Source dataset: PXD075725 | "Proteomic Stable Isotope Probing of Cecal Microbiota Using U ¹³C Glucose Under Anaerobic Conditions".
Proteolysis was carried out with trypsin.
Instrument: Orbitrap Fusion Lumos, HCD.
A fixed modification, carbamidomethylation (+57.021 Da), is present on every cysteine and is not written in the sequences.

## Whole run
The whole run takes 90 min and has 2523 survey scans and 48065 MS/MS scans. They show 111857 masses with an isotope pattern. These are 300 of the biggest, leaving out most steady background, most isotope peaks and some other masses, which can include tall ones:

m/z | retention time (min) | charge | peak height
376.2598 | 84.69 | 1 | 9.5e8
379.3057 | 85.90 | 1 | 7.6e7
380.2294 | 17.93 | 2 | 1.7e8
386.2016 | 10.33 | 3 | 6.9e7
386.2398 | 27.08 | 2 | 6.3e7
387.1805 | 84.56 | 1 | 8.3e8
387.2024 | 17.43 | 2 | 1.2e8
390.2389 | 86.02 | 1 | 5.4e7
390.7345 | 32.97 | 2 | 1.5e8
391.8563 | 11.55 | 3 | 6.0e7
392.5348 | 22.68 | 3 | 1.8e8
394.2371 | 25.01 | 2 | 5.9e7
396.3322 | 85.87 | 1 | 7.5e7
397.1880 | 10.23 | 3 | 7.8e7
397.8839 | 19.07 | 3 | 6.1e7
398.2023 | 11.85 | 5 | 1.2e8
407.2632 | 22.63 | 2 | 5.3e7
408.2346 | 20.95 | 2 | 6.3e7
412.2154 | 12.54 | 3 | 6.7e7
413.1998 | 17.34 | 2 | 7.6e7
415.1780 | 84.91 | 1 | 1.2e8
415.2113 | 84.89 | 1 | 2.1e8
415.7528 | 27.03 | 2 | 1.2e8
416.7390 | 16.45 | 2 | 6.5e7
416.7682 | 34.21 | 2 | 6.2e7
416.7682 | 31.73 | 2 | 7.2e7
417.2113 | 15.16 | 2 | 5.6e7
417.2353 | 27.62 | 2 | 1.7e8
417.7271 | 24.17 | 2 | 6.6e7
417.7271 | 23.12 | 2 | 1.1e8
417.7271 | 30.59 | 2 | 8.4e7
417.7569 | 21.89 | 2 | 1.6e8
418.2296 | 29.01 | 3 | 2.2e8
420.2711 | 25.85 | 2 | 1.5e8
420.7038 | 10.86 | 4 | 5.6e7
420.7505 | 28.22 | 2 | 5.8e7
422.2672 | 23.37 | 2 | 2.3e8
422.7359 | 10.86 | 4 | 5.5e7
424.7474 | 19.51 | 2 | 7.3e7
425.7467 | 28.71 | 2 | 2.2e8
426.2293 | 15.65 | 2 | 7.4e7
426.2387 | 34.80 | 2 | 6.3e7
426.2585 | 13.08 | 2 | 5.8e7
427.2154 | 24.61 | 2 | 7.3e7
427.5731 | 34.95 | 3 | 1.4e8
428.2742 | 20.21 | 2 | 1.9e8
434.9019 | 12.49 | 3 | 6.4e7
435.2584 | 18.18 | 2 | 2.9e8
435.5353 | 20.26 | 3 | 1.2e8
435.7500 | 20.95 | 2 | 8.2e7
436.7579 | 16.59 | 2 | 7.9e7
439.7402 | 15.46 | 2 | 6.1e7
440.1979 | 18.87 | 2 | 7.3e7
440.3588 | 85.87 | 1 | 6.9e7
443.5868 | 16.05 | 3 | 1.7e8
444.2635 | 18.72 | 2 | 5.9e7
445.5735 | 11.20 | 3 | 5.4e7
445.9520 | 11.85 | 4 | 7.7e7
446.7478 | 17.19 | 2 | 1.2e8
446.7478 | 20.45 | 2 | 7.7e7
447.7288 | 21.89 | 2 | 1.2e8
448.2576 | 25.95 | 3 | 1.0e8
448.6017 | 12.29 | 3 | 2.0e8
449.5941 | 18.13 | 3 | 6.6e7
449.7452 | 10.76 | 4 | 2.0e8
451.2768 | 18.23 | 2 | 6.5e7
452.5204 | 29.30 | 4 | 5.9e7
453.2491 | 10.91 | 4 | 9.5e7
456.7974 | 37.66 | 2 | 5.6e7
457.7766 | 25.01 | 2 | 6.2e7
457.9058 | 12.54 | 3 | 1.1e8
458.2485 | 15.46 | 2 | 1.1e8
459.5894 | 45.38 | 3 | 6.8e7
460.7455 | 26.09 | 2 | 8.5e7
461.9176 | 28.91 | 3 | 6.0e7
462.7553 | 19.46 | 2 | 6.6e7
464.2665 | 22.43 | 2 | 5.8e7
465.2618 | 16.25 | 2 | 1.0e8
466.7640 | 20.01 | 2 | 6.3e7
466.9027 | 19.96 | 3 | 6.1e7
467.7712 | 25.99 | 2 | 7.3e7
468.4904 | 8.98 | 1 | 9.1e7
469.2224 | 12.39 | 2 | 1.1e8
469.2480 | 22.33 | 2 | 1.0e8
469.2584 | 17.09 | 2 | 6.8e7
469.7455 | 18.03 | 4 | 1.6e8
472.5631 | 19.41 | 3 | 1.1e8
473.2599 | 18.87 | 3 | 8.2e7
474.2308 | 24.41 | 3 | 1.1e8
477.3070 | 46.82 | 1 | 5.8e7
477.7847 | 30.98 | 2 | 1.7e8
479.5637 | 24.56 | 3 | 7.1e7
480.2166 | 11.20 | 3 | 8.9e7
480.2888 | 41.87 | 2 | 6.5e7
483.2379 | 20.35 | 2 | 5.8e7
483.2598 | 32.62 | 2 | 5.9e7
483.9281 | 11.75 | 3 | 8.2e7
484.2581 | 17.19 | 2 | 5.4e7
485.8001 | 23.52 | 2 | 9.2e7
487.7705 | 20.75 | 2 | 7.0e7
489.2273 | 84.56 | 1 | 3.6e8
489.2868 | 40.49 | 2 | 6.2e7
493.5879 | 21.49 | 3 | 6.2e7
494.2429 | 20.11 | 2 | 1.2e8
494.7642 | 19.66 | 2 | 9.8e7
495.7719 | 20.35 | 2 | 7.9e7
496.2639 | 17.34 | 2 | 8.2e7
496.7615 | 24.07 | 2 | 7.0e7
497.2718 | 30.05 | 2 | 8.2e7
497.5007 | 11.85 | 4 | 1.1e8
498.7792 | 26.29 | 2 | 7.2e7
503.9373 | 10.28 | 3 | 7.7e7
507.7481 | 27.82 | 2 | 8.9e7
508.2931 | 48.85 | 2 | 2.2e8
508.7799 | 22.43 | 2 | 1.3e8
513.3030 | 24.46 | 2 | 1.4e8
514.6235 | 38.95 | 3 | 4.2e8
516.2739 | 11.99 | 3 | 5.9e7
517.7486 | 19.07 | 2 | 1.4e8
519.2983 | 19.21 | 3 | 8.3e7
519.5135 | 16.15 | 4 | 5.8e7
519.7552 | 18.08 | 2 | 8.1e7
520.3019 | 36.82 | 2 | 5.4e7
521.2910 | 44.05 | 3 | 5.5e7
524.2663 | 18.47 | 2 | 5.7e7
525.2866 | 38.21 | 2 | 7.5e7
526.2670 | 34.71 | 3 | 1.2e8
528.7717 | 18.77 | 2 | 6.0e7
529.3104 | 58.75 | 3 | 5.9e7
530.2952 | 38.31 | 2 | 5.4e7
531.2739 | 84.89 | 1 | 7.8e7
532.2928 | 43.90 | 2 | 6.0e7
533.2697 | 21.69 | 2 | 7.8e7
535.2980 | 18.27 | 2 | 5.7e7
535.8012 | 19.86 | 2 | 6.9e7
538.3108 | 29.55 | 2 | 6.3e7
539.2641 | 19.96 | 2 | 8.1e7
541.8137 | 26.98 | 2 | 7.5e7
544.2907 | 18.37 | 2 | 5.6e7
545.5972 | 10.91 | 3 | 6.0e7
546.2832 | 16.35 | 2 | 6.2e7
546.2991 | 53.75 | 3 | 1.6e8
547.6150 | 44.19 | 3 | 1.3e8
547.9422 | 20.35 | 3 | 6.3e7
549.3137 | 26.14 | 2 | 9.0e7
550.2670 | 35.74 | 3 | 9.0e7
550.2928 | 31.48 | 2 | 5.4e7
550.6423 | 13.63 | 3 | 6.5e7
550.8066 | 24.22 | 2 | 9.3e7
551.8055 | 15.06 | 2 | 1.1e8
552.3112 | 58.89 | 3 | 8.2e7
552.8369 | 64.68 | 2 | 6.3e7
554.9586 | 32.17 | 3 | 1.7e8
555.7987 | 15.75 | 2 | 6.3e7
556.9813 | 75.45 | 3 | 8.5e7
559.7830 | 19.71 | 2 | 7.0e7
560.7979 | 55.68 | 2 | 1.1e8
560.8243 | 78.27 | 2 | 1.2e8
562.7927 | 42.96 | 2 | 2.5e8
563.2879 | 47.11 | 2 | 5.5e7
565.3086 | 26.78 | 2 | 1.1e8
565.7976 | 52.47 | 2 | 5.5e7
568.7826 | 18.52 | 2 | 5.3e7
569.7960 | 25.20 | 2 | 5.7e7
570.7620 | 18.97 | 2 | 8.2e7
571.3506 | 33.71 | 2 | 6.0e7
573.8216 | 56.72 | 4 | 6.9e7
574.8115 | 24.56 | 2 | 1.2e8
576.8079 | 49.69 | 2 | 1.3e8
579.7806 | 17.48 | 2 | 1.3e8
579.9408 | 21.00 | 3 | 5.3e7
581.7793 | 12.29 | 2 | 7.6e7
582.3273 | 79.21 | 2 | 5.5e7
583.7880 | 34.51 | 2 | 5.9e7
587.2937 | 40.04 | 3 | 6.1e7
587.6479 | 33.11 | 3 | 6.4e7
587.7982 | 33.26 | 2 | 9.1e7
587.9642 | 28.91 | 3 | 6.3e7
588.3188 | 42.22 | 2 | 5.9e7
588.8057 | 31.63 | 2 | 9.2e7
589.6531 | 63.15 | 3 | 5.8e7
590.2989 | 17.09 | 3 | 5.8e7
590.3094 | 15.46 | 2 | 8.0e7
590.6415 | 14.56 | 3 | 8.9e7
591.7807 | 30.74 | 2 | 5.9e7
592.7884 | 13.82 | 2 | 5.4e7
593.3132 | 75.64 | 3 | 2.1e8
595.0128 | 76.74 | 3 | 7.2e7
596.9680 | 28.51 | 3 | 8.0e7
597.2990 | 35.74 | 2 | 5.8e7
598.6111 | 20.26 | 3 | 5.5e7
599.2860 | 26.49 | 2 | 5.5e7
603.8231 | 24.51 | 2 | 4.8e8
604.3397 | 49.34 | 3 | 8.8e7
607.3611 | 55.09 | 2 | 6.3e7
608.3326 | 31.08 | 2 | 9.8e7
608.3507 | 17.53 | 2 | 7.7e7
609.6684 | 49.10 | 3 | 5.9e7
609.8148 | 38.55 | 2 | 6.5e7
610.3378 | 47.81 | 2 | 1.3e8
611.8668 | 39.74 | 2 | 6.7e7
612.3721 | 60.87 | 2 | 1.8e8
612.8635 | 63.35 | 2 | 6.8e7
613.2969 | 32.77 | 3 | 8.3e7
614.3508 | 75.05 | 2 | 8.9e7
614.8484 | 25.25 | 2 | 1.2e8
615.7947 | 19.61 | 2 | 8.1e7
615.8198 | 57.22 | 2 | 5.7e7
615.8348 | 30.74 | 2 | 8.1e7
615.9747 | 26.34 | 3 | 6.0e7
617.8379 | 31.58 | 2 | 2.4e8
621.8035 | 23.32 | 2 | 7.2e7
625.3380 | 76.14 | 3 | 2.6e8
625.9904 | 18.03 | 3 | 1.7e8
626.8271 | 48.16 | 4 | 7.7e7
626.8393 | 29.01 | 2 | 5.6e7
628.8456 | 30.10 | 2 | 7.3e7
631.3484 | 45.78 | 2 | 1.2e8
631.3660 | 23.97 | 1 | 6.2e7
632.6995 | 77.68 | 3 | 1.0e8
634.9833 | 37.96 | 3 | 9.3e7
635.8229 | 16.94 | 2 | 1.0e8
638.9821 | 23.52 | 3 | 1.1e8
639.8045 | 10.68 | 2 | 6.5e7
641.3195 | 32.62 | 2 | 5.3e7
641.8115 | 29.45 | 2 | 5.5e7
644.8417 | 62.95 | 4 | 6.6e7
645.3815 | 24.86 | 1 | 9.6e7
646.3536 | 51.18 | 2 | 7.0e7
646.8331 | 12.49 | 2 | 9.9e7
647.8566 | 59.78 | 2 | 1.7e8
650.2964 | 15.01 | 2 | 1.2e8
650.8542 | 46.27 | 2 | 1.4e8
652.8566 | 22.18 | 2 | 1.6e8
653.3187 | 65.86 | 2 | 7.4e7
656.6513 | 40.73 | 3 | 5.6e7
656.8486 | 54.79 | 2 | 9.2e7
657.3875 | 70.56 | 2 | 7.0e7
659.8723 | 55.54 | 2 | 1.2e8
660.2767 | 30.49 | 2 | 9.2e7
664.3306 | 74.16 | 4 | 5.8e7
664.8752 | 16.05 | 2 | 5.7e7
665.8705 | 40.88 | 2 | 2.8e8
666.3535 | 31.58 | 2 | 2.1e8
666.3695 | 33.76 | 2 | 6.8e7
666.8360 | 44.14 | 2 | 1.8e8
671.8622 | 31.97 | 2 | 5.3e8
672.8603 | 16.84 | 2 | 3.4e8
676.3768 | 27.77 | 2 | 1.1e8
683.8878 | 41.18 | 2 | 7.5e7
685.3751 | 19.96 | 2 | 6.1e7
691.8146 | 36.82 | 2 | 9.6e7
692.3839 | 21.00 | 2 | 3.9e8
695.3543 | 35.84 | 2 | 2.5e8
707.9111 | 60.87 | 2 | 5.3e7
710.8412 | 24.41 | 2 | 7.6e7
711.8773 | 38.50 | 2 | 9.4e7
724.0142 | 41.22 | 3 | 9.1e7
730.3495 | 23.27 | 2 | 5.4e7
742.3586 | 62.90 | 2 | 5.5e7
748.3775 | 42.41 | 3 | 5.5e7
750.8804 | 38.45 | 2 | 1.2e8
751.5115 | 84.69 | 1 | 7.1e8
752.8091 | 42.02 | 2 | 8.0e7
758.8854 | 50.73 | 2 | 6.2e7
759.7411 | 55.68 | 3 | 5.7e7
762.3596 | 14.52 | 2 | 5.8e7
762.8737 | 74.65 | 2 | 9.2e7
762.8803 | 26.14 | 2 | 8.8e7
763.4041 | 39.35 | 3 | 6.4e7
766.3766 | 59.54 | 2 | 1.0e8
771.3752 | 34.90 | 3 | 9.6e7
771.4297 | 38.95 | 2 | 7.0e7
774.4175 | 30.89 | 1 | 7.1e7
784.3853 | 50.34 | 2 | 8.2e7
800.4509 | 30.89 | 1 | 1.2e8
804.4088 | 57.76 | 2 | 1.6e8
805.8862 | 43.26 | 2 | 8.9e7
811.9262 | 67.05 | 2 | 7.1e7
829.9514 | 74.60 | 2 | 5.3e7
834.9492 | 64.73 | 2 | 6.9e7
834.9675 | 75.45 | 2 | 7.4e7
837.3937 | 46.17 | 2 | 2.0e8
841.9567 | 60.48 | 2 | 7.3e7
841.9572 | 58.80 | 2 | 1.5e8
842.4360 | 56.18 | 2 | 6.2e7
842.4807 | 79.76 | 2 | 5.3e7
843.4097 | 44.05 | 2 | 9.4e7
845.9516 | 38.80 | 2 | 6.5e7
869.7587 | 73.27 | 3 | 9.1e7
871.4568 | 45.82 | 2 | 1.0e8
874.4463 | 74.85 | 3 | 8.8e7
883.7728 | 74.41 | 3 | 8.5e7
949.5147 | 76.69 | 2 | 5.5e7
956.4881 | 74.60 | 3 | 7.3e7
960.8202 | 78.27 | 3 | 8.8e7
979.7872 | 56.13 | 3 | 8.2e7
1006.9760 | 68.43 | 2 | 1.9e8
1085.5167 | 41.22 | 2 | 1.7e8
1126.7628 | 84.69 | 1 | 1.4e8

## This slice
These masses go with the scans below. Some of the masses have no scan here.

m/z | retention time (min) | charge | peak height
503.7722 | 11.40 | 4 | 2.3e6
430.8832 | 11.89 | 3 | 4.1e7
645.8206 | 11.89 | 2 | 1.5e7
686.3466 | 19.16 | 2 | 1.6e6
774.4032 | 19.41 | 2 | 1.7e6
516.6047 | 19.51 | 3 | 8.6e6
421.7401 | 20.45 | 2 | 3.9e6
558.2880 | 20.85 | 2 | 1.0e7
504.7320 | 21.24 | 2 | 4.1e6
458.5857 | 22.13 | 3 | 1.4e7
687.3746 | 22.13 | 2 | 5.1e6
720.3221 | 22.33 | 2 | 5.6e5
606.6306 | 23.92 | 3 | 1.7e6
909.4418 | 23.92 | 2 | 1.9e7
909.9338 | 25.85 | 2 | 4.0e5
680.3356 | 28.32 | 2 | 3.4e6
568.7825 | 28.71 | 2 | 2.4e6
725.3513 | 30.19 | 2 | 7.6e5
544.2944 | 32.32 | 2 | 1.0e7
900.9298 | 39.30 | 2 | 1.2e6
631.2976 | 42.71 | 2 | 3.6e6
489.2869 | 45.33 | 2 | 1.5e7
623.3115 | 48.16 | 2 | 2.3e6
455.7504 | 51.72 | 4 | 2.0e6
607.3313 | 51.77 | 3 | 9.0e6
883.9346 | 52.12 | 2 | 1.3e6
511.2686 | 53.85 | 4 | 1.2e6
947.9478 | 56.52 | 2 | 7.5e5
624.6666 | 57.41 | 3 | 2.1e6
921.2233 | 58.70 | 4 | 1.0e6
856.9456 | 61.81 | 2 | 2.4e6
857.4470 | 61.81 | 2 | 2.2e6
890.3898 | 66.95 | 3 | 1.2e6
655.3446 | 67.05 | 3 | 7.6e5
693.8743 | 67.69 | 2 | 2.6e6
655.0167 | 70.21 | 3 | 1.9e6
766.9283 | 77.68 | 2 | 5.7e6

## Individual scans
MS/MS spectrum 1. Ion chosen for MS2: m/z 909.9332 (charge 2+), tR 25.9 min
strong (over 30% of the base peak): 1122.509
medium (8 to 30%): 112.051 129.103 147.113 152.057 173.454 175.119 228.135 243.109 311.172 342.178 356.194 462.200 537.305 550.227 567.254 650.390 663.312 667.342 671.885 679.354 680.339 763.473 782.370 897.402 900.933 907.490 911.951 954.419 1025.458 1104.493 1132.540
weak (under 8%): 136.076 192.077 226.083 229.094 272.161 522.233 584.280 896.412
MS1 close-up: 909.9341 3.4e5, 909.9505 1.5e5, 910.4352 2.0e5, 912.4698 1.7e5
Potential peptides: {"QNINNLPAGN[+0.9840]DYSQAAK": 0.95}
Peak identities: 147.11 (y1); 667.34 (y6); 782.37 (y7); 897.40 (y8); 954.42 (y9); 1025.46 (y10); 1122.51 (y11); 243.11 (b2); 356.19 (b3); 584.28 (b5); 129.10 (y1-H2O); 272.16 (y3-NH3); 1104.49 (y11-H2O); 226.08 (b2-NH3); 567.25 (b5-NH3); 679.35 (b6-H2O); 680.34 (b6-NH3); 900.93 (precursor-H2O^2); 228.14 (int NI); 229.09 (int NN); 342.18 (int NIN); 136.08 (immonium Y)

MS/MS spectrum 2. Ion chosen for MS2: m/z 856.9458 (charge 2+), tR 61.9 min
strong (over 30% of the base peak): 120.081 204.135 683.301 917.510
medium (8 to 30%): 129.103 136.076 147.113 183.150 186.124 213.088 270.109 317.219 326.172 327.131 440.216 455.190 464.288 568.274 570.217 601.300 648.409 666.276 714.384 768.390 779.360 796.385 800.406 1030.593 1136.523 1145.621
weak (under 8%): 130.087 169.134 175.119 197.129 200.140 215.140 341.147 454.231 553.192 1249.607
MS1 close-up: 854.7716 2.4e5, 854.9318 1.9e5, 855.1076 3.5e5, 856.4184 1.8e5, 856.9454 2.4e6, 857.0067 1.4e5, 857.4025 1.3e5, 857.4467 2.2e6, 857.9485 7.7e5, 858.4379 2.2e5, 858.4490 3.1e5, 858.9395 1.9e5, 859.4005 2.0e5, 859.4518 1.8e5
Potential peptides: {"LPDNQDIPGDALFIGK": 0.99}
Peak identities: 147.11 (y1); 204.14 (y2); 317.22 (y3); 464.29 (y4); 648.41 (y6); 917.51 (y9); 1030.59 (y10); 1145.62 (y11); 800.41 (y15^2); 326.17 (b3); 440.22 (b4); 568.27 (b5); 683.30 (b6); 796.39 (b7); 1136.52 (b11); 1249.61 (b12); 129.10 (y1-H2O); 130.09 (y1-NH3); 186.12 (y2-H2O); 666.28 (b6-NH3); 779.36 (b7-NH3); 183.15 (a2); 768.39 (a7); 213.09 (int PD); 270.11 (int PGD); 327.13 (int PDN); 341.15 (int PGDA); 454.23 (int QDIP); 455.19 (int PDNQ); 570.22 (int PDNQD); 601.30 (int PGDALF); 120.08 (immonium F)

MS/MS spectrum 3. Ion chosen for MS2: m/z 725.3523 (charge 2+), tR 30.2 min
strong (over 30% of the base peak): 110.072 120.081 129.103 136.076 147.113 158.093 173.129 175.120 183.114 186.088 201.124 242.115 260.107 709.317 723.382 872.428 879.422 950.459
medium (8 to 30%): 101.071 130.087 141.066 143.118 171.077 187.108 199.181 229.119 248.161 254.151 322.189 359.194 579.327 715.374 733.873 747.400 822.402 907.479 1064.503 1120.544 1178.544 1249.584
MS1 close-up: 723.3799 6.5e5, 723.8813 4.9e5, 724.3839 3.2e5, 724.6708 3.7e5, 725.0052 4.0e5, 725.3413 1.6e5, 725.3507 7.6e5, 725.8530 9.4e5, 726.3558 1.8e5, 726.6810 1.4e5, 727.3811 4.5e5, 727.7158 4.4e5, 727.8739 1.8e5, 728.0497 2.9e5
Potential peptides: {"VTANNAGIEEFER": 0.99}
Peak identities: 175.12 (y1); 709.32 (y5); 822.40 (y6); 879.42 (y7); 950.46 (y8); 1064.50 (y9); 1178.54 (y10); 1249.58 (y11); 201.12 (b2); 158.09 (y1-NH3); 183.11 (b2-H2O); 254.15 (b3-H2O); 723.38 (b8-H2O); 173.13 (a2); 186.09 (int AN); 120.08 (immonium F)

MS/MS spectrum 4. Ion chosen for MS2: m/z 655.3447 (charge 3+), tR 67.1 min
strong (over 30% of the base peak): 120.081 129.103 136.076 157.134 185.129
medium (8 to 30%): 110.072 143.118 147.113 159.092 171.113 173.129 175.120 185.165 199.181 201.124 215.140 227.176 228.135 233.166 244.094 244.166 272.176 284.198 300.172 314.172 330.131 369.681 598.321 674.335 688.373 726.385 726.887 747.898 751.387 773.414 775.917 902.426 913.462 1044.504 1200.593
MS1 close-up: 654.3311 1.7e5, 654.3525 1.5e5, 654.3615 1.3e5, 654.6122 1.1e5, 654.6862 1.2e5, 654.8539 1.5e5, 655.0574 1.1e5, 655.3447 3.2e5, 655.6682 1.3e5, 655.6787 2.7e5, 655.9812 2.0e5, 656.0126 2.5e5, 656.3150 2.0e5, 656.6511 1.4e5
Potential peptides: {"GLNEVDAVQLAHALVN[+0.9840]GSR": 0.30, "GIGPCILAMRMAFQGLTK": 0.05}
The fragments do not clearly separate these candidates.
Peak identities (best match): 175.12 (y1); 726.39 (y14^2); 775.92 (y15^2); 171.11 (b2); 143.12 (a2); 110.07 (immonium H); 726.89 (y14^2+i)

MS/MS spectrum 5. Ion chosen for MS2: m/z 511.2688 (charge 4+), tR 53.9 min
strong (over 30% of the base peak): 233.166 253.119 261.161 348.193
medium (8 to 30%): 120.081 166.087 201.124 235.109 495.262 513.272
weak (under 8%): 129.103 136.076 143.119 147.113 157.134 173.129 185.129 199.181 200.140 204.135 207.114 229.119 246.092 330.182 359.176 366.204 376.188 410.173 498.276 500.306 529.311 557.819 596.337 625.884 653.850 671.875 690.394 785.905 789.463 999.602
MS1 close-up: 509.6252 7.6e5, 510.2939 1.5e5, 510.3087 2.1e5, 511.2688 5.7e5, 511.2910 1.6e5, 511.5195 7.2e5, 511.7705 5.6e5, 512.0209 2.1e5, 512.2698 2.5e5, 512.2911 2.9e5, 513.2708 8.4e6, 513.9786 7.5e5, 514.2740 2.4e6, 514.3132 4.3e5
Potential peptides: {"MNLITYDPVHHGYIALGK": 0.90}
Peak identities: 147.11 (y1); 204.14 (y2); 498.28 (y9^2); 596.34 (y11^2); 653.85 (y12^2); 785.91 (y14^2); 246.09 (b2); 359.18 (b3); 129.10 (y1-H2O); 136.08 (immonium Y)

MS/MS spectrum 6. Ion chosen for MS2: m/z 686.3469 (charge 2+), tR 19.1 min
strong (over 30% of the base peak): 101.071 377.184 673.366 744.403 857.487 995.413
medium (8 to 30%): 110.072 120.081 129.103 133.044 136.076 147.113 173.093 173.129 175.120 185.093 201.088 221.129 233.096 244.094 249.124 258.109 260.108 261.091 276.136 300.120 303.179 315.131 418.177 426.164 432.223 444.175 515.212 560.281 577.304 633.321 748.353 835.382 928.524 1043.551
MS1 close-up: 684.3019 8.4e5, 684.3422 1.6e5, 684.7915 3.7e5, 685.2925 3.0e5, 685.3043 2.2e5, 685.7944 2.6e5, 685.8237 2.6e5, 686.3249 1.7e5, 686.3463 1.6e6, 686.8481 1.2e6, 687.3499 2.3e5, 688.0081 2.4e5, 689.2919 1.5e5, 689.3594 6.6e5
Potential peptides: {"AEQDAIALQEQR": 0.99}
Peak identities: 175.12 (y1); 303.18 (y2); 432.22 (y3); 560.28 (y4); 673.37 (y5); 744.40 (y6); 857.49 (y7); 928.52 (y8); 1043.55 (y9); 201.09 (b2); 444.18 (b4); 515.21 (b5); 577.30 (y10-H2O^2); 426.16 (b4-H2O); 173.09 (a2); 244.09 (int QD); 258.11 (int EQ); 315.13 (int QDA); 101.07 (immonium Q)
Looks chimeric with: EMICSDTVEER (2+), giving 261.09 (b2); 633.32 (y5); 748.35 (y6); 835.38 (y7); 995.41 (y8)

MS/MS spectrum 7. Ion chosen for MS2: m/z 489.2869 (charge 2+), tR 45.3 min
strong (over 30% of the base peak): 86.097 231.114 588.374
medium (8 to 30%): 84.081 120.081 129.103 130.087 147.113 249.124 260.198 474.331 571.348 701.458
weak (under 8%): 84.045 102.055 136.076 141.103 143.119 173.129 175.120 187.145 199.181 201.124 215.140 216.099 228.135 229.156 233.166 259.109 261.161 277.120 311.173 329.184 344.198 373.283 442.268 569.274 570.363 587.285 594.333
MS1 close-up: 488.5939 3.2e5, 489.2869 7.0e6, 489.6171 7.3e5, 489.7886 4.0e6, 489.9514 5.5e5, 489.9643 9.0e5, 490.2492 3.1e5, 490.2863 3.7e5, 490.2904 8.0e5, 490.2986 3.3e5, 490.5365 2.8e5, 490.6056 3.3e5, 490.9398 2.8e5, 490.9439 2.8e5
Potential peptides: {"EFINTLIK": 0.90, "EFINTIIK": 0.10}
The I/L forms fit the peaks equally well.
Peak identities (best match): 147.11 (y1); 260.20 (y2); 373.28 (y3); 474.33 (y4); 588.37 (y5); 701.46 (y6); 277.12 (b2); 129.10 (y1-H2O); 130.09 (y1-NH3); 229.16 (y4-NH3^2); 570.36 (y5-H2O); 571.35 (y5-NH3); 259.11 (b2-H2O); 587.29 (b5-H2O); 102.06 (a1); 249.12 (a2); 187.15 (int TL-CO); 215.14 (int TL); 216.10 (int NT); 228.14 (int IN); 233.17 (int FI-CO); 261.16 (int FI); 311.17 (int INT-H2O); 329.18 (int INT); 442.27 (int INTL); 84.05 (immonium E-H2O); 84.08 (immonium K-NH3); 86.10 (immonium L/I); 120.08 (immonium F)

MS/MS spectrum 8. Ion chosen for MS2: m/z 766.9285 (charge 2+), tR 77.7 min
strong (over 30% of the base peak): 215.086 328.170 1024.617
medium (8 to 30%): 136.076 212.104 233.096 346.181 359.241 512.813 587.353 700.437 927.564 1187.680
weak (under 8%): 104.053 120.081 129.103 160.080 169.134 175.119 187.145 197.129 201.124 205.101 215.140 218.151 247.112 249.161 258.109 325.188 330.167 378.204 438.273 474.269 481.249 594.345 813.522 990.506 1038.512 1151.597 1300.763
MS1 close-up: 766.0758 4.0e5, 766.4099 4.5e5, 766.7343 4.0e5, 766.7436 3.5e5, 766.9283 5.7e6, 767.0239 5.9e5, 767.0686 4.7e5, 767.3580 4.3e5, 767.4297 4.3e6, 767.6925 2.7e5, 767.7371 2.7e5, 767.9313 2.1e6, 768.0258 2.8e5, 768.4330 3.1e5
Potential peptides: {"MTLYPNLIIDALR": 0.99}
Peak identities: 175.12 (y1); 359.24 (y3); 474.27 (y4); 587.35 (y5); 700.44 (y6); 813.52 (y7); 927.56 (y8); 1024.62 (y9); 512.81 (y9^2); 1187.68 (y10); 594.35 (y10^2); 1300.76 (y11); 233.10 (b2); 346.18 (b3); 215.09 (b2-H2O); 328.17 (b3-H2O); 205.10 (a2); 187.15 (int TL-CO); 197.13 (int TL-H2O); 212.10 (int PN); 215.14 (int TL); 325.19 (int PNL); 378.20 (int TLY); 438.27 (int PNLI); 104.05 (immonium M); 136.08 (immonium Y)

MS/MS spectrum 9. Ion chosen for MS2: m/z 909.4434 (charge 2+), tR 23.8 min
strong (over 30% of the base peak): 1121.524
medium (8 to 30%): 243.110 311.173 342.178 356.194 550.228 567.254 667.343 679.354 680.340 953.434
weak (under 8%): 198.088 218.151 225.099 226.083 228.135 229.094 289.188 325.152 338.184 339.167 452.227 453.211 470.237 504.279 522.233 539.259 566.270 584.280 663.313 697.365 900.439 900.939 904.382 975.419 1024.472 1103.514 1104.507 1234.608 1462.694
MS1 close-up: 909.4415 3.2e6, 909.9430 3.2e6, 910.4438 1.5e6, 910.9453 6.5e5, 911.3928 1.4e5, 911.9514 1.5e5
Against scan 1, the neutral mass is about 0.98 Da lighter. Recurring here: that scan's b2, b3, b5 and y6. Moved by the same mass: scan 1's y9 to 953.43, y10 to 1024.47, y11 to 1121.52.
Potential peptides: {"QNINNLPAGNDYSQAAK": 0.99}
Peak identities: 218.15 (y2); 289.19 (y3); 504.28 (y5); 667.34 (y6); 953.43 (y9); 1024.47 (y10); 1121.52 (y11); 1234.61 (y12); 1462.69 (y14); 243.11 (b2); 356.19 (b3); 470.24 (b4); 584.28 (b5); 697.37 (b6); 1103.51 (y11-H2O); 1104.51 (y11-NH3); 225.10 (b2-H2O); 226.08 (b2-NH3); 338.18 (b3-H2O); 339.17 (b3-NH3); 452.23 (b4-H2O); 453.21 (b4-NH3); 566.27 (b5-H2O); 567.25 (b5-NH3); 679.35 (b6-H2O); 680.34 (b6-NH3); 900.44 (precursor-H2O^2); 900.94 (precursor-NH3^2); 228.14 (int NI); 229.09 (int NN); 342.18 (int NIN)

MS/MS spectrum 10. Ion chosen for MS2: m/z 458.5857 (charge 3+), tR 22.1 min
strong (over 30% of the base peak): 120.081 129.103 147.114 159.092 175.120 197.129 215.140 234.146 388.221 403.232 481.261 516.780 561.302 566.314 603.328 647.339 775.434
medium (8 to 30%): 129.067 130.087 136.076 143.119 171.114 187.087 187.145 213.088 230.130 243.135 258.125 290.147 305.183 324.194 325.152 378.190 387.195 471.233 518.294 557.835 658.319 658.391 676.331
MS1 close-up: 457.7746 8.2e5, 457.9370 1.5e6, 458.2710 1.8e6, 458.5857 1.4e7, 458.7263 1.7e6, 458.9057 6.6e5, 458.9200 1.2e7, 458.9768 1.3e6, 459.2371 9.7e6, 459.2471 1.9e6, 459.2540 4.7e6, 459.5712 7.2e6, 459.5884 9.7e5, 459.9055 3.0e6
Potential peptides: {"EIVAWKENVASK": 0.99}
Peak identities: 147.11 (y1); 234.15 (y2); 305.18 (y3); 518.29 (y5); 647.34 (y6); 775.43 (y7); 388.22 (y7^2); 481.26 (y8^2); 516.78 (y9^2); 566.31 (y10^2); 243.14 (b2); 129.10 (y1-H2O); 130.09 (y1-NH3); 324.19 (b3-H2O); 215.14 (a2); 143.12 (int VA-CO); 171.11 (int VA); 230.13 (int AW-CO); 258.13 (int AW); 159.09 (immonium W)
Looks chimeric with: GGVKFNPDGTLDR (3+), giving 175.12 (y1); 290.15 (y2); 403.23 (y3); 561.30 (y5); 603.33 (b6); 676.33 (y6)

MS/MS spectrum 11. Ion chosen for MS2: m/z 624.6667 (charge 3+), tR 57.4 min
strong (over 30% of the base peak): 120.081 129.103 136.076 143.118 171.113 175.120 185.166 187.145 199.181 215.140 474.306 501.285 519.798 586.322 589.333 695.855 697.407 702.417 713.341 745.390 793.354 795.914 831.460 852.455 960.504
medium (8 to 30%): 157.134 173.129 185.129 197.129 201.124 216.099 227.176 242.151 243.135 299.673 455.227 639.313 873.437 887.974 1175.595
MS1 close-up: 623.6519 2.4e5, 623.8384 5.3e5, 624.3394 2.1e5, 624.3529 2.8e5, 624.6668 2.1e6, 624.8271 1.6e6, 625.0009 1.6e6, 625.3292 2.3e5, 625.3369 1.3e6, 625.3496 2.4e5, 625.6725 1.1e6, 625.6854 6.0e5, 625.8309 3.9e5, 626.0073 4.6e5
Potential peptides: {"GAKPFPVSQEEIDSVLR": 0.99}
Peak identities: 175.12 (y1); 474.31 (y4); 589.33 (y5); 702.42 (y6); 831.46 (y7); 960.50 (y8); 1175.60 (y10); 501.29 (b5); 299.67 (b6^2); 697.41 (b7); 120.08 (immonium F)

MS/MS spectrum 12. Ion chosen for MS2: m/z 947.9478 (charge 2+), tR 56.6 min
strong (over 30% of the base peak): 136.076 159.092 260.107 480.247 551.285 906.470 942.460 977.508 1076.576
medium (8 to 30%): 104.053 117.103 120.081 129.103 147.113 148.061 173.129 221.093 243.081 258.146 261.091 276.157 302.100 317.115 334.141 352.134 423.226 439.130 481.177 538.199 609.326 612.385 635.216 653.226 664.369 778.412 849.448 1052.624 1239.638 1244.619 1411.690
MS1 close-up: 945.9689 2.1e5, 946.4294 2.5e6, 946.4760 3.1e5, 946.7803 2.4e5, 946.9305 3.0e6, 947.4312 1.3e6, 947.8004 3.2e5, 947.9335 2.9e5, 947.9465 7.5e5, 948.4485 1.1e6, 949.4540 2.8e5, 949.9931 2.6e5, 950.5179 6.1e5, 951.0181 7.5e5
Potential peptides: {"VCYDISSKPPATIEWE": 0.90}
Peak identities: 148.06 (y1); 334.14 (y2); 942.46 (y8); 1244.62 (y11); 260.11 (b2); 538.20 (b4); 439.13 (int CYD); 609.33 (int PPATIE); 136.08 (immonium Y); 159.09 (immonium W)
Looks chimeric with: YGMEGDYVAGANIAGFEK (2+), giving 147.11 (y1); 221.09 (b2); 276.16 (y2); 352.13 (b3); 423.23 (y3); 480.25 (y4); 481.18 (b4); 551.29 (y5); 653.23 (b6); 664.37 (y6); 778.41 (y7); 849.45 (y8); 906.47 (y9); 977.51 (y10); 1076.58 (y11); 1239.64 (y12); 1411.69 (y14)

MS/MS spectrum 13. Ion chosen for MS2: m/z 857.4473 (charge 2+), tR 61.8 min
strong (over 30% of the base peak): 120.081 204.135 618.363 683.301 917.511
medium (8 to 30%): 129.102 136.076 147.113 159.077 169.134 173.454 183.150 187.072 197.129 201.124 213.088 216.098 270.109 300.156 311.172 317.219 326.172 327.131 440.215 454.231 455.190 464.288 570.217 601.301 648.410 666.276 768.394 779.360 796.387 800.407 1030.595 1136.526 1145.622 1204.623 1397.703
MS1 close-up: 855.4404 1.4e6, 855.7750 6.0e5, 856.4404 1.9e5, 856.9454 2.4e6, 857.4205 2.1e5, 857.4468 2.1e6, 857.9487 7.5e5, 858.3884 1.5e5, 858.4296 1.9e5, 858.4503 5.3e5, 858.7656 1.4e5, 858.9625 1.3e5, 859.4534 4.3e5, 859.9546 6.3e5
Potential peptides: {"LPDNQDIPGDALFIGK via the M+1 peak": 0.99}
Peak identities: 147.11 (y1); 204.14 (y2); 317.22 (y3); 464.29 (y4); 648.41 (y6); 917.51 (y9); 1030.60 (y10); 1145.62 (y11); 800.41 (y15^2); 326.17 (b3); 440.22 (b4); 683.30 (b6); 796.39 (b7); 1136.53 (b11); 129.10 (y1-H2O); 666.28 (b6-NH3); 779.36 (b7-NH3); 183.15 (a2); 768.39 (a7); 159.08 (int DA-CO); 187.07 (int DA); 213.09 (int PD); 270.11 (int PGD); 300.16 (int DAL); 327.13 (int PDN); 454.23 (int QDIP); 455.19 (int PDNQ); 570.22 (int PDNQD); 601.30 (int PGDALF); 120.08 (immonium F)

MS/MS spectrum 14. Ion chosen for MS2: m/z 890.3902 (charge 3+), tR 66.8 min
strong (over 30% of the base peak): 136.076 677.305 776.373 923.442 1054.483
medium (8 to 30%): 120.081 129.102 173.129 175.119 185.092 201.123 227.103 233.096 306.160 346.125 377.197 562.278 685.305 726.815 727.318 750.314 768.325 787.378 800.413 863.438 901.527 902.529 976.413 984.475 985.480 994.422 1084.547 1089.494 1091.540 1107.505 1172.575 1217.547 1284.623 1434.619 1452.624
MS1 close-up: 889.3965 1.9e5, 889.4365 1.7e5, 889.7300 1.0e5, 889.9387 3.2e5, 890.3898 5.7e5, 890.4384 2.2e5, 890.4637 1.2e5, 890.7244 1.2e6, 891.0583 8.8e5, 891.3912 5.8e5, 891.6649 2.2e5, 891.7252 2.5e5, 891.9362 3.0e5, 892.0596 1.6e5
Potential peptides: {"EMESKYPEIETDYMFVDNAAMR": 0.99}
Peak identities: 175.12 (y1); 306.16 (y2); 377.20 (y3); 562.28 (y5); 677.31 (y6); 776.37 (y7); 923.44 (y8); 1054.48 (y9); 1217.55 (y10); 768.33 (b6); 994.42 (b8); 1107.51 (b9); 1452.62 (b12); 726.82 (b12^2); 750.31 (b6-H2O); 976.41 (b8-H2O); 1089.49 (b9-H2O); 1434.62 (b12-H2O); 233.10 (a2); 227.10 (int PE); 346.13 (int ETD); 685.31 (int PEIETD); 120.08 (immonium F); 136.08 (immonium Y); 727.32 (b12^2+i)

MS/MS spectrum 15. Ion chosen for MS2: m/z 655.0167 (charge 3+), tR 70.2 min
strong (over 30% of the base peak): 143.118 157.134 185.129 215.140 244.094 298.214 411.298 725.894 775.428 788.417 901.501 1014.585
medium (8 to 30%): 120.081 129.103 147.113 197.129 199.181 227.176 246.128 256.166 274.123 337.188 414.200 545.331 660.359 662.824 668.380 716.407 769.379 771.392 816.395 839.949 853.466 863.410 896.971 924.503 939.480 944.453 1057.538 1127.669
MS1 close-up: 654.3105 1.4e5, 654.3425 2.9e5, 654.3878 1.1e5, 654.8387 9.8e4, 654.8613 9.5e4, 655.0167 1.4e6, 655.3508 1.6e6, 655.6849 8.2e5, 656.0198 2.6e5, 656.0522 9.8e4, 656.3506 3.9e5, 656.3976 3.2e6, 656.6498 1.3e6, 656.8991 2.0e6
Potential peptides: {"GLNEVDAVQLAHALVNGSR": 0.90}
Peak identities: 716.41 (y7); 853.47 (y8); 924.50 (y9); 668.38 (y13^2); 725.89 (y14^2); 775.43 (y15^2); 839.95 (y16^2); 896.97 (y17^2); 414.20 (b4); 143.12 (a2)

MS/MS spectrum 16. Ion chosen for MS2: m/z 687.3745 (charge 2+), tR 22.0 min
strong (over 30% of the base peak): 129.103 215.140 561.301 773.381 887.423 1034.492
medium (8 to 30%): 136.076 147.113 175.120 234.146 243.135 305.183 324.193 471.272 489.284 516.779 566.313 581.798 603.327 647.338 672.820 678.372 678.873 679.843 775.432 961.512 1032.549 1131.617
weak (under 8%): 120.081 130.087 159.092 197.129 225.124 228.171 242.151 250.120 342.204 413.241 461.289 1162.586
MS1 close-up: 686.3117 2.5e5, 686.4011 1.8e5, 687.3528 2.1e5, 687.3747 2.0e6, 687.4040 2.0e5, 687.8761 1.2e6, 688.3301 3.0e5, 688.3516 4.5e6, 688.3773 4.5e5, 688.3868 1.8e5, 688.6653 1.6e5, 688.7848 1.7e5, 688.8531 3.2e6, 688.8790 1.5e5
Same neutral mass as scan 10, at another charge and at about the same time. The peaks in common include scan 10's b2, y1, y2, y3, y6, y7, y9^2 and y10^2.
Potential peptides: {"EIVAWKENVASK": 0.99}
Peak identities: 147.11 (y1); 234.15 (y2); 305.18 (y3); 647.34 (y6); 775.43 (y7); 961.51 (y8); 1032.55 (y9); 516.78 (y9^2); 1131.62 (y10); 566.31 (y10^2); 243.14 (b2); 342.20 (b3); 413.24 (b4); 129.10 (y1-H2O); 130.09 (y1-NH3); 225.12 (b2-H2O); 324.19 (b3-H2O); 215.14 (a2); 678.37 (precursor-H2O^2); 159.09 (immonium W); 678.87 (precursor-H2O^2+i)
Looks chimeric with: GGVKFNPDGTLDR (2+), giving 175.12 (y1); 489.28 (b5); 561.30 (y5); 603.33 (b6); 773.38 (y7); 887.42 (y8); 1034.49 (y9); 1162.59 (y10)

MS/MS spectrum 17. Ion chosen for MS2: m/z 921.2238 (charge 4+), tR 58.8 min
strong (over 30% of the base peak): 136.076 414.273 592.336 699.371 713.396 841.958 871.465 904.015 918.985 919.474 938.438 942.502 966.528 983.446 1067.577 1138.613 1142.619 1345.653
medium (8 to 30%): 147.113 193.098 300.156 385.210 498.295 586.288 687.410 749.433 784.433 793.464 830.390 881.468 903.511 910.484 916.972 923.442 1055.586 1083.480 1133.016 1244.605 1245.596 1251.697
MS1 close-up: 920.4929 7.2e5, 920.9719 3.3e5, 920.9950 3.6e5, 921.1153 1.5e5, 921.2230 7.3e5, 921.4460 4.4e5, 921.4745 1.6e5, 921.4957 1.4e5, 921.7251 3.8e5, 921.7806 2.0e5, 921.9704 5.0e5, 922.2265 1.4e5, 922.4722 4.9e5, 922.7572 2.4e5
Potential peptides: {"GYVGAETNKHIYQNDGQPLGIIYTDALYSPVKR via the M+1 peak": 0.40}
Peak identities: 749.43 (y6); 713.40 (y12^2); 903.51 (y16^2); 938.44 (b17^2); 193.10 (a2); 136.08 (immonium Y); 904.02 (y16^2+i)

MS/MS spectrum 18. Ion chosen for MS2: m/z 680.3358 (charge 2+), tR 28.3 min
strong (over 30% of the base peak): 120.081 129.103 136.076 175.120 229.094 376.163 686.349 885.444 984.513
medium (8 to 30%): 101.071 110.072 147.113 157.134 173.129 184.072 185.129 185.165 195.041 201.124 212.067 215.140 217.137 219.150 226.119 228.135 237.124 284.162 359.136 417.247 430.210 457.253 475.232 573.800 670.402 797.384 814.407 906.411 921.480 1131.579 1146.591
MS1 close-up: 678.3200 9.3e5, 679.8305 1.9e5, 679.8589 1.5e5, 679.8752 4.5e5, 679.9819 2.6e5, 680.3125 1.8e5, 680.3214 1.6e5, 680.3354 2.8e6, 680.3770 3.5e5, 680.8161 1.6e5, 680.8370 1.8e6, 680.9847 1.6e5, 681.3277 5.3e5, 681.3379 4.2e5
Potential peptides: {"NNFVAQPGDLER": 0.99}
Peak identities: 175.12 (y1); 417.25 (y3); 686.35 (y6); 814.41 (y7); 885.44 (y8); 984.51 (y9); 1131.58 (y10); 229.09 (b2); 376.16 (b3); 475.23 (b4); 797.38 (y7-NH3); 212.07 (b2-NH3); 359.14 (b3-NH3); 226.12 (int QP); 101.07 (immonium Q); 120.08 (immonium F)

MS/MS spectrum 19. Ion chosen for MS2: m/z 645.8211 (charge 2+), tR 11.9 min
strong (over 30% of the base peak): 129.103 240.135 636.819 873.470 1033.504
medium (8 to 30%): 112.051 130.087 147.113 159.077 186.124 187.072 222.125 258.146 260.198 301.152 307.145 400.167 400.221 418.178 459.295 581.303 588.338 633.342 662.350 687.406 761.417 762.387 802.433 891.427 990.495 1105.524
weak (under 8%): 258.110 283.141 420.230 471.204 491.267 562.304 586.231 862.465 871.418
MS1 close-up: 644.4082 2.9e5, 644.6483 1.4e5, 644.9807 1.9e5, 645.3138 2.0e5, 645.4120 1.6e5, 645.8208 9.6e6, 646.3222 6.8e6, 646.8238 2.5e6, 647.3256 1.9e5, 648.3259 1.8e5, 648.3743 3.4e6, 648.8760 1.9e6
Potential peptides: {"GKDVEEAAAICK": 0.99}
Peak identities: 147.11 (y1); 307.15 (y2); 420.23 (y3); 491.27 (y4); 562.30 (y5); 633.34 (y6); 762.39 (y7); 891.43 (y8); 990.50 (y9); 1105.52 (y10); 186.12 (b2); 301.15 (b3); 400.22 (b4); 871.42 (b9); 129.10 (y1-H2O); 130.09 (y1-NH3); 283.14 (b3-H2O); 636.82 (precursor-H2O^2)

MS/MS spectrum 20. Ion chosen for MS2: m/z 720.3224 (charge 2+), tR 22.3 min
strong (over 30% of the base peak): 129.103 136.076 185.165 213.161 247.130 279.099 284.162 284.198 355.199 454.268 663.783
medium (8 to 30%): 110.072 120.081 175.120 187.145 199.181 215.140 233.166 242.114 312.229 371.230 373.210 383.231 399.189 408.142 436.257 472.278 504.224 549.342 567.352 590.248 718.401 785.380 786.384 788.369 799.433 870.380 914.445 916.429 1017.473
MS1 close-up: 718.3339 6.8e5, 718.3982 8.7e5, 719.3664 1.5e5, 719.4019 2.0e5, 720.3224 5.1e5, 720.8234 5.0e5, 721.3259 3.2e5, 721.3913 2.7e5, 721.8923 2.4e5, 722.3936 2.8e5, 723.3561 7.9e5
Potential peptides: {"IFGDHSDVYACR": 0.80}
Peak identities: 175.12 (y1); 870.38 (y7); 504.22 (y8^2); 590.25 (y10^2); 663.78 (y11^2); 233.17 (a2); 110.07 (immonium H); 120.08 (immonium F); 136.08 (immonium Y)

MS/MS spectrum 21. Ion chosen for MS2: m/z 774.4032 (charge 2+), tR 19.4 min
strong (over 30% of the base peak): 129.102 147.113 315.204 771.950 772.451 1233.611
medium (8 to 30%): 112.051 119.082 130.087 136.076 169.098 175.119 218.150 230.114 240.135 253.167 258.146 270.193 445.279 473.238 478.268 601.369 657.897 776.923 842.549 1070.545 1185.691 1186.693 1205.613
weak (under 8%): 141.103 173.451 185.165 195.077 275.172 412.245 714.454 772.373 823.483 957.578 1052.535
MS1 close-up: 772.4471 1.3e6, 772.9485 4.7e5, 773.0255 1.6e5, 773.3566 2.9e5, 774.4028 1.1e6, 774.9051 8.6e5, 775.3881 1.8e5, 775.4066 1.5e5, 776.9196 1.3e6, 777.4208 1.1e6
Potential peptides: {"LRAPGSIGACSYPAK": 0.90}
Peak identities: 147.11 (y1); 218.15 (y2); 315.20 (y3); 478.27 (y4); 270.19 (b2); 823.48 (b9); 412.25 (b9^2); 1070.55 (b11); 1233.61 (b12); 129.10 (y1-H2O); 130.09 (y1-NH3); 253.17 (b2-NH3); 1052.54 (b11-H2O); 1205.61 (a12); 141.10 (int AP-CO); 169.10 (int AP); 240.14 (int GSI-H2O); 258.15 (int GSI); 136.08 (immonium Y)

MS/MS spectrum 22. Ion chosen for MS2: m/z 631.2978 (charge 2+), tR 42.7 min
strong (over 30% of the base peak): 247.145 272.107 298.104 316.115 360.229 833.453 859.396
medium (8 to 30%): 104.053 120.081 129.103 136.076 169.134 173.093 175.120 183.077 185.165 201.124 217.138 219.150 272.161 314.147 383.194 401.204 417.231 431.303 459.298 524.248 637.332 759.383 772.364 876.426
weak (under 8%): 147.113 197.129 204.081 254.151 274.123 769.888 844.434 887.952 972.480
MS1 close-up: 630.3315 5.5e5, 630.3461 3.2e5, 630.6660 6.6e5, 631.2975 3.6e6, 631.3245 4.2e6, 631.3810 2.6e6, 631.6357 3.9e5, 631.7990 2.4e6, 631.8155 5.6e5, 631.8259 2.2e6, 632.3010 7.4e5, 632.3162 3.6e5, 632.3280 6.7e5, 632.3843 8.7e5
Potential peptides: {"ASMISPDFVGHT": 0.90}
Peak identities: 314.15 (y3); 772.36 (y7); 859.40 (y8); 972.48 (y9); 272.11 (b3-H2O); 104.05 (immonium M); 120.08 (immonium F)

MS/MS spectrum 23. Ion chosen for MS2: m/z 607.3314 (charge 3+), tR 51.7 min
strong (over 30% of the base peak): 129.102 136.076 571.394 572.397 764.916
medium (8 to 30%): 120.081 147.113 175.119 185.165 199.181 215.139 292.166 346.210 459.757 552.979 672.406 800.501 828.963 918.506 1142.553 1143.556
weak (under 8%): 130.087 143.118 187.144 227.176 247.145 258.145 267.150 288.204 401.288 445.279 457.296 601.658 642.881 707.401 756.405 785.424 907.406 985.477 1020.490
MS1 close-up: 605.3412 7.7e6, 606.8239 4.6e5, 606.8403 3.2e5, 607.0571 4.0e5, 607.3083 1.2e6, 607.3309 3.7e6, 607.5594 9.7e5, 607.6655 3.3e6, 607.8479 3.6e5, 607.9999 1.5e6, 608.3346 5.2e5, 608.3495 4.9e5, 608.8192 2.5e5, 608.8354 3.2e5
Potential peptides: {"YKDEIEELKNLVAQK": 0.99}
Peak identities: 147.11 (y1); 346.21 (y3); 445.28 (y4); 672.41 (y6); 800.50 (y7); 457.30 (y8^2); 642.88 (y11^2); 707.40 (y12^2); 764.92 (y13^2); 828.96 (y14^2); 552.98 (y14^3); 292.17 (b2); 907.41 (b7); 1020.49 (b8); 129.10 (y1-H2O); 130.09 (y1-NH3); 258.15 (y2-NH3); 756.41 (y13-NH3^2); 601.66 (precursor-NH3^3); 136.08 (immonium Y)

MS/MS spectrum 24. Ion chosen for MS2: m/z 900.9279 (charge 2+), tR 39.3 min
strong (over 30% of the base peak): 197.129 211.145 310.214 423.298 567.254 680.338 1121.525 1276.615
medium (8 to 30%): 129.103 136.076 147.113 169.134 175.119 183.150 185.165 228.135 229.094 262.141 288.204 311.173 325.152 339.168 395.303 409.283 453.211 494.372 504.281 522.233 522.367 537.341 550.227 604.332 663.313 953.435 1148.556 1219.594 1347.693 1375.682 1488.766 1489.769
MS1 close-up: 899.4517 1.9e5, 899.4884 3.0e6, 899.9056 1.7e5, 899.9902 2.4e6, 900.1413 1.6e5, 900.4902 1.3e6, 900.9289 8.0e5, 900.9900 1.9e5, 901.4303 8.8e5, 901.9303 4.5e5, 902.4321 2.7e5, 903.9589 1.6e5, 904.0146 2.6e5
Compared with scan 9, this peptide measures about 17.03 Da lighter. The peaks in common include that scan's y5, y9 and y11. Shifted by that mass: that scan's b3 to 339.17, b4 to 453.21, b5 to 567.25, b6 to 680.34.
Potential peptides: {"[-17.0265]-QNINNLPAGNDYSQAAK": 0.90}
Peak identities: 147.11 (y1); 504.28 (y5); 953.44 (y9); 1121.53 (y11); 339.17 (b3); 453.21 (b4); 567.25 (b5); 680.34 (b6); 129.10 (y1-H2O); 550.23 (b5-NH3); 663.31 (b6-NH3); 311.17 (a3); 136.08 (immonium Y)
Looks chimeric with: IPVIVGAGSNNTATQLDK (2+), giving 211.15 (b2); 262.14 (y2); 310.21 (b3); 423.30 (b4); 522.37 (b5); 604.33 (y5); 1148.56 (y11); 1219.59 (y12); 1276.62 (y13); 1375.68 (y14); 1488.77 (y15)

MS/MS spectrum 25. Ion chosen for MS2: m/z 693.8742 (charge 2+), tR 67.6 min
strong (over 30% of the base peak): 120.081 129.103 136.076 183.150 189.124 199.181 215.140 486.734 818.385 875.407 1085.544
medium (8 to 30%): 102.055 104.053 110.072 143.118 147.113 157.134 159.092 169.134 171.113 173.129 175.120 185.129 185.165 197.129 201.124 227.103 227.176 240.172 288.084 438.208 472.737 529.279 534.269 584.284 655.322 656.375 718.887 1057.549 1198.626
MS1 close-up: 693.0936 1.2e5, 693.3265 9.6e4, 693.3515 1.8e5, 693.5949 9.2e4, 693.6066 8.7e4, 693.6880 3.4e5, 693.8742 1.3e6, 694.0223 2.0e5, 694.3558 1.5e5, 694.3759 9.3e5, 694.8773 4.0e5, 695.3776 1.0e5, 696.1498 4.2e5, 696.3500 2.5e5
Potential peptides: {"LGHFEAYGPILLG": 0.99}
Peak identities: 189.12 (y2); 171.11 (b2); 584.28 (b5); 655.32 (b6); 818.39 (b7); 875.41 (b8); 438.21 (b8^2); 486.73 (b9^2); 1085.54 (b10); 1198.63 (b11); 534.27 (b10-H2O^2); 143.12 (a2); 1057.55 (a10); 199.18 (int IL-CO); 227.18 (int IL); 102.06 (immonium E); 110.07 (immonium H); 120.08 (immonium F); 136.08 (immonium Y)

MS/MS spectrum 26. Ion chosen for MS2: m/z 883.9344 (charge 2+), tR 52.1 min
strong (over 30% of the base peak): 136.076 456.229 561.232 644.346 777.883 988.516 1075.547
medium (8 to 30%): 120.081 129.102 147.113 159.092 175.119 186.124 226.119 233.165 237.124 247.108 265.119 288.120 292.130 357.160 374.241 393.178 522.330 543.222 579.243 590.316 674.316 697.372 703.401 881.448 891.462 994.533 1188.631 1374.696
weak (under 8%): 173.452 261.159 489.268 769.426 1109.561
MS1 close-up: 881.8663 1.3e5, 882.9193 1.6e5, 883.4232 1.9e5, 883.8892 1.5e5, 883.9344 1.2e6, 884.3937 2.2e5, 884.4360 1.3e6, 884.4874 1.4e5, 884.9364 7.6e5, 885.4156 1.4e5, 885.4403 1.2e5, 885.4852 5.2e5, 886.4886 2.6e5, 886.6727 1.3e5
Potential peptides: {"AYTGEISPNMLTDAGVK": 0.85}
Peak identities: 147.11 (y1); 374.24 (y4); 489.27 (y5); 590.32 (y6); 703.40 (y7); 1374.70 (y13); 393.18 (b4); 129.10 (y1-H2O); 136.08 (immonium Y)

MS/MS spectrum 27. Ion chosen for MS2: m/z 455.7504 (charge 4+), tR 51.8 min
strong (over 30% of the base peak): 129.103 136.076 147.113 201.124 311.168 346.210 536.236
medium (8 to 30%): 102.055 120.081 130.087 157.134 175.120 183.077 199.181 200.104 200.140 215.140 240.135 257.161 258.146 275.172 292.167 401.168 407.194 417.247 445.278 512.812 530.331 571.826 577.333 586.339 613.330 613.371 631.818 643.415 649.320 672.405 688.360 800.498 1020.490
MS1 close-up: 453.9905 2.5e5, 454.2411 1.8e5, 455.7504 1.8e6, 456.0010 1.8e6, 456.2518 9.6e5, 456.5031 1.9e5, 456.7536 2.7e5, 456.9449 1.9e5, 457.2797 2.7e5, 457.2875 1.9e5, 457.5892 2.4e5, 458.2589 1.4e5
The same neutral mass as scan 23, in a different charge state and at about the same time. Recurring here: scan 23's b2, b8, y1, y3, y4, y6 and y7.
Potential peptides: {"YKDEIEELKNLVAQK": 0.99}
Peak identities: 147.11 (y1); 275.17 (y2); 346.21 (y3); 445.28 (y4); 672.41 (y6); 800.50 (y7); 586.34 (y10^2); 292.17 (b2); 407.19 (b3); 536.24 (b4); 649.32 (b5); 1020.49 (b8); 631.82 (b10^2); 688.36 (b11^2); 129.10 (y1-H2O); 130.09 (y1-NH3); 257.16 (y2-H2O); 258.15 (y2-NH3); 512.81 (y9-H2O^2); 577.33 (y10-H2O^2); 200.10 (int AQ); 102.06 (immonium E); 136.08 (immonium Y)

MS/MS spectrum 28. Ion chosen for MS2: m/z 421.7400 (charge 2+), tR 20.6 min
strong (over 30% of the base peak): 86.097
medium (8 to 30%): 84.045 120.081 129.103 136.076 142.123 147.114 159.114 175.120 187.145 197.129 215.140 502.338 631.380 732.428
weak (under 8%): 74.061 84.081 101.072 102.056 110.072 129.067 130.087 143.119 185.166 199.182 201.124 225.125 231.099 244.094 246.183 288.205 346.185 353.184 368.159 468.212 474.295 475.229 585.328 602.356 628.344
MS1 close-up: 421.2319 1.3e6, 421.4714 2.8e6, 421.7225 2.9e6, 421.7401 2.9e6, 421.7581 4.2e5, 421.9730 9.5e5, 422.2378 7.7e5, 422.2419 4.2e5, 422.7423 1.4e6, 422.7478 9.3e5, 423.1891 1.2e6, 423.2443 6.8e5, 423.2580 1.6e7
Potential peptides: unassigned

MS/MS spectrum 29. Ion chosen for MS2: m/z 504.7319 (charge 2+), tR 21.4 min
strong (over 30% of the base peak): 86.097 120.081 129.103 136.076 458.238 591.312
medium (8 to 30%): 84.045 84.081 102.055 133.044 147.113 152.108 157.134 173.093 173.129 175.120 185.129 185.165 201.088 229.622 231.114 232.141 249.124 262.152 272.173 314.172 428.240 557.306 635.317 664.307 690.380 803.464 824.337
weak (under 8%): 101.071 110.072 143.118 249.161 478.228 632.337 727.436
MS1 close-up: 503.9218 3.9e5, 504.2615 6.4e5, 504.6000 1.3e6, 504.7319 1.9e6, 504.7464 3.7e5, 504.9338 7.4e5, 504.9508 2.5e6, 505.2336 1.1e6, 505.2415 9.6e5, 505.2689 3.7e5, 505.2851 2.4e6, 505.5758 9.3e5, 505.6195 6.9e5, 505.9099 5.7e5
Potential peptides: {"ALCWTDSR": 0.99}
Peak identities: 175.12 (y1); 262.15 (y2); 478.23 (y4); 664.31 (y5); 824.34 (y6); 185.13 (b2); 157.13 (a2); 86.10 (immonium L/I); 133.04 (immonium C(cam))

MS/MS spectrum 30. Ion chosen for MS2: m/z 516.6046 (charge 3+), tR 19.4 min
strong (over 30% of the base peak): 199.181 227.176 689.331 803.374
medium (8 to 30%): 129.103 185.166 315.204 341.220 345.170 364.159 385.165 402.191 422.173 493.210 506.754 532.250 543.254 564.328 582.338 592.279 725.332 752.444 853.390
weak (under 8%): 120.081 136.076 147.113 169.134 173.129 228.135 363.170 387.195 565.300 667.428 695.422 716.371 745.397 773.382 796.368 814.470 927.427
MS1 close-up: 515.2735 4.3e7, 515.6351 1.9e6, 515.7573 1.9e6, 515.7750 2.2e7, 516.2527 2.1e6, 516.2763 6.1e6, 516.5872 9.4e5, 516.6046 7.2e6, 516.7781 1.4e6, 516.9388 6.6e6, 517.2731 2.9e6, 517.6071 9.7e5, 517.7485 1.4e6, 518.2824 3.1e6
Potential peptides: {"LRAPGSIGACSYPAK": 0.99}
Peak identities: 147.11 (y1); 315.20 (y3); 565.30 (y5); 725.33 (y6); 363.17 (y6^2); 796.37 (y7); 853.39 (y8); 582.34 (b6); 695.42 (b7); 752.44 (b8); 129.10 (y1-H2O); 564.33 (b6-H2O); 667.43 (a7); 136.08 (immonium Y)

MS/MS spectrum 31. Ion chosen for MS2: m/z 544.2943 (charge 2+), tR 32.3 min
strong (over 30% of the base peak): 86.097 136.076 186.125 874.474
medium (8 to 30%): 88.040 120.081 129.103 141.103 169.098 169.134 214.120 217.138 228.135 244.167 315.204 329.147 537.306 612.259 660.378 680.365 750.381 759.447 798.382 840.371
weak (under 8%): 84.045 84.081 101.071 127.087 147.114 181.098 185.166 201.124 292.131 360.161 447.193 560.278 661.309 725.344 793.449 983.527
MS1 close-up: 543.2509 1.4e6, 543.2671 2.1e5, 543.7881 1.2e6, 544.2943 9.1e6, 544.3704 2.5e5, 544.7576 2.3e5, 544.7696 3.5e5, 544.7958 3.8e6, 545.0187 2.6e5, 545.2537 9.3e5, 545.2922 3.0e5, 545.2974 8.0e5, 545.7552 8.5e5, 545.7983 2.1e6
Potential peptides: {"NVDVTMIAPK": 0.99}
Peak identities: 147.11 (y1); 244.17 (y2); 315.20 (y3); 660.38 (y6); 759.45 (y7); 874.47 (y8); 214.12 (b2); 329.15 (b3); 129.10 (y1-H2O); 186.13 (a2); 141.10 (int AP-CO); 169.10 (int AP); 201.12 (int VT); 447.19 (int DVTM); 84.08 (immonium K-NH3); 86.10 (immonium L/I); 88.04 (immonium D)

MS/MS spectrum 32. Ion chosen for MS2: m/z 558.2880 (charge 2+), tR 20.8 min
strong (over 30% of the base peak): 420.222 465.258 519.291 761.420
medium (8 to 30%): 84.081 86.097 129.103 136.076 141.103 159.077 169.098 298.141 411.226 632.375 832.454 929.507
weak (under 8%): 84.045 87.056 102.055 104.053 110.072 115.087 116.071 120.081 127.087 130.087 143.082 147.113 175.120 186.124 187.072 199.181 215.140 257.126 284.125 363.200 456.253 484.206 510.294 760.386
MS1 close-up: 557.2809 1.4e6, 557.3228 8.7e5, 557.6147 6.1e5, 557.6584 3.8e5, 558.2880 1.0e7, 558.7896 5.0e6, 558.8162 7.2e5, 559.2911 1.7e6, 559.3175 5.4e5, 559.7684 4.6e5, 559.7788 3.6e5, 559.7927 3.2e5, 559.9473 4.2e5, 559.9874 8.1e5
Potential peptides: {"DAPAELVGSTR": 0.99}
Peak identities: 175.12 (y1); 363.20 (y3); 420.22 (y4); 519.29 (y5); 632.38 (y6); 761.42 (y7); 832.45 (y8); 929.51 (y9); 465.26 (y9^2); 187.07 (b2); 284.13 (b3); 484.21 (b5); 456.25 (y9-H2O^2); 159.08 (a2); 141.10 (int AP-CO); 169.10 (int AP); 298.14 (int PAE); 411.23 (int PAEL); 510.29 (int PAELV); 84.05 (immonium E-H2O); 86.10 (immonium L/I); 102.06 (immonium E)

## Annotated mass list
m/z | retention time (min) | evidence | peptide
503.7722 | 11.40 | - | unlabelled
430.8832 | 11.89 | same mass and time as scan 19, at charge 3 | GKDVEEAAAICK
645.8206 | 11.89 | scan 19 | GKDVEEAAAICK
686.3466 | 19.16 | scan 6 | AEQDAIALQEQR
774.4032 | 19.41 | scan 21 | LRAPGSIGACSYPAK
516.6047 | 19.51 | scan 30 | LRAPGSIGACSYPAK
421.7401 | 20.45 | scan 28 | unlabelled
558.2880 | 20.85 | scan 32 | DAPAELVGSTR
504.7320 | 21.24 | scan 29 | ALCWTDSR
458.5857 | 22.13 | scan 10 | EIVAWKENVASK
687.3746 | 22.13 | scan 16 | EIVAWKENVASK
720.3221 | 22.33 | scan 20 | IFGDHSDVYACR (uncertain)
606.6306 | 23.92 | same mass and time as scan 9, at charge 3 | QNINNLPAGNDYSQAAK
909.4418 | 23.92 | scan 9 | QNINNLPAGNDYSQAAK
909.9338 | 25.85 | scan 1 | QNINNLPAGN[+0.9840]DYSQAAK
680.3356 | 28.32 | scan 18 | NNFVAQPGDLER
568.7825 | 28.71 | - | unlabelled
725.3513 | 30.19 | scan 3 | VTANNAGIEEFER
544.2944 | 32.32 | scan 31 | NVDVTMIAPK
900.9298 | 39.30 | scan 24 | [-17.0265]-QNINNLPAGNDYSQAAK
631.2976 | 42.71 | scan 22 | ASMISPDFVGHT
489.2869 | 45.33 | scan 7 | EFINTLIK
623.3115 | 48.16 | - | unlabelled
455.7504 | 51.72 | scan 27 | YKDEIEELKNLVAQK
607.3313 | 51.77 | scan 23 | YKDEIEELKNLVAQK
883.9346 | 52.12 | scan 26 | AYTGEISPNMLTDAGVK
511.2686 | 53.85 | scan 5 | MNLITYDPVHHGYIALGK
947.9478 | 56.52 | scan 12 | VCYDISSKPPATIEWE
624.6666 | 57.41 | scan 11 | GAKPFPVSQEEIDSVLR
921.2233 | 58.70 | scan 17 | GYVGAETNKHIYQNDGQPLGIIYTDALYSPVKR via the M+1 peak (only a guess)
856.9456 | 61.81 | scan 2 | LPDNQDIPGDALFIGK
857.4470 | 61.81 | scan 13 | LPDNQDIPGDALFIGK via the M+1 peak
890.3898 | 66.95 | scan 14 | EMESKYPEIETDYMFVDNAAMR
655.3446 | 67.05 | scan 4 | GLNEVDAVQLAHALVN[+0.9840]GSR (only a guess)
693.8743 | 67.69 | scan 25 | LGHFEAYGPILLG
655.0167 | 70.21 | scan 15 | GLNEVDAVQLAHALVNGSR
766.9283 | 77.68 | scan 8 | MTLYPNLIIDALR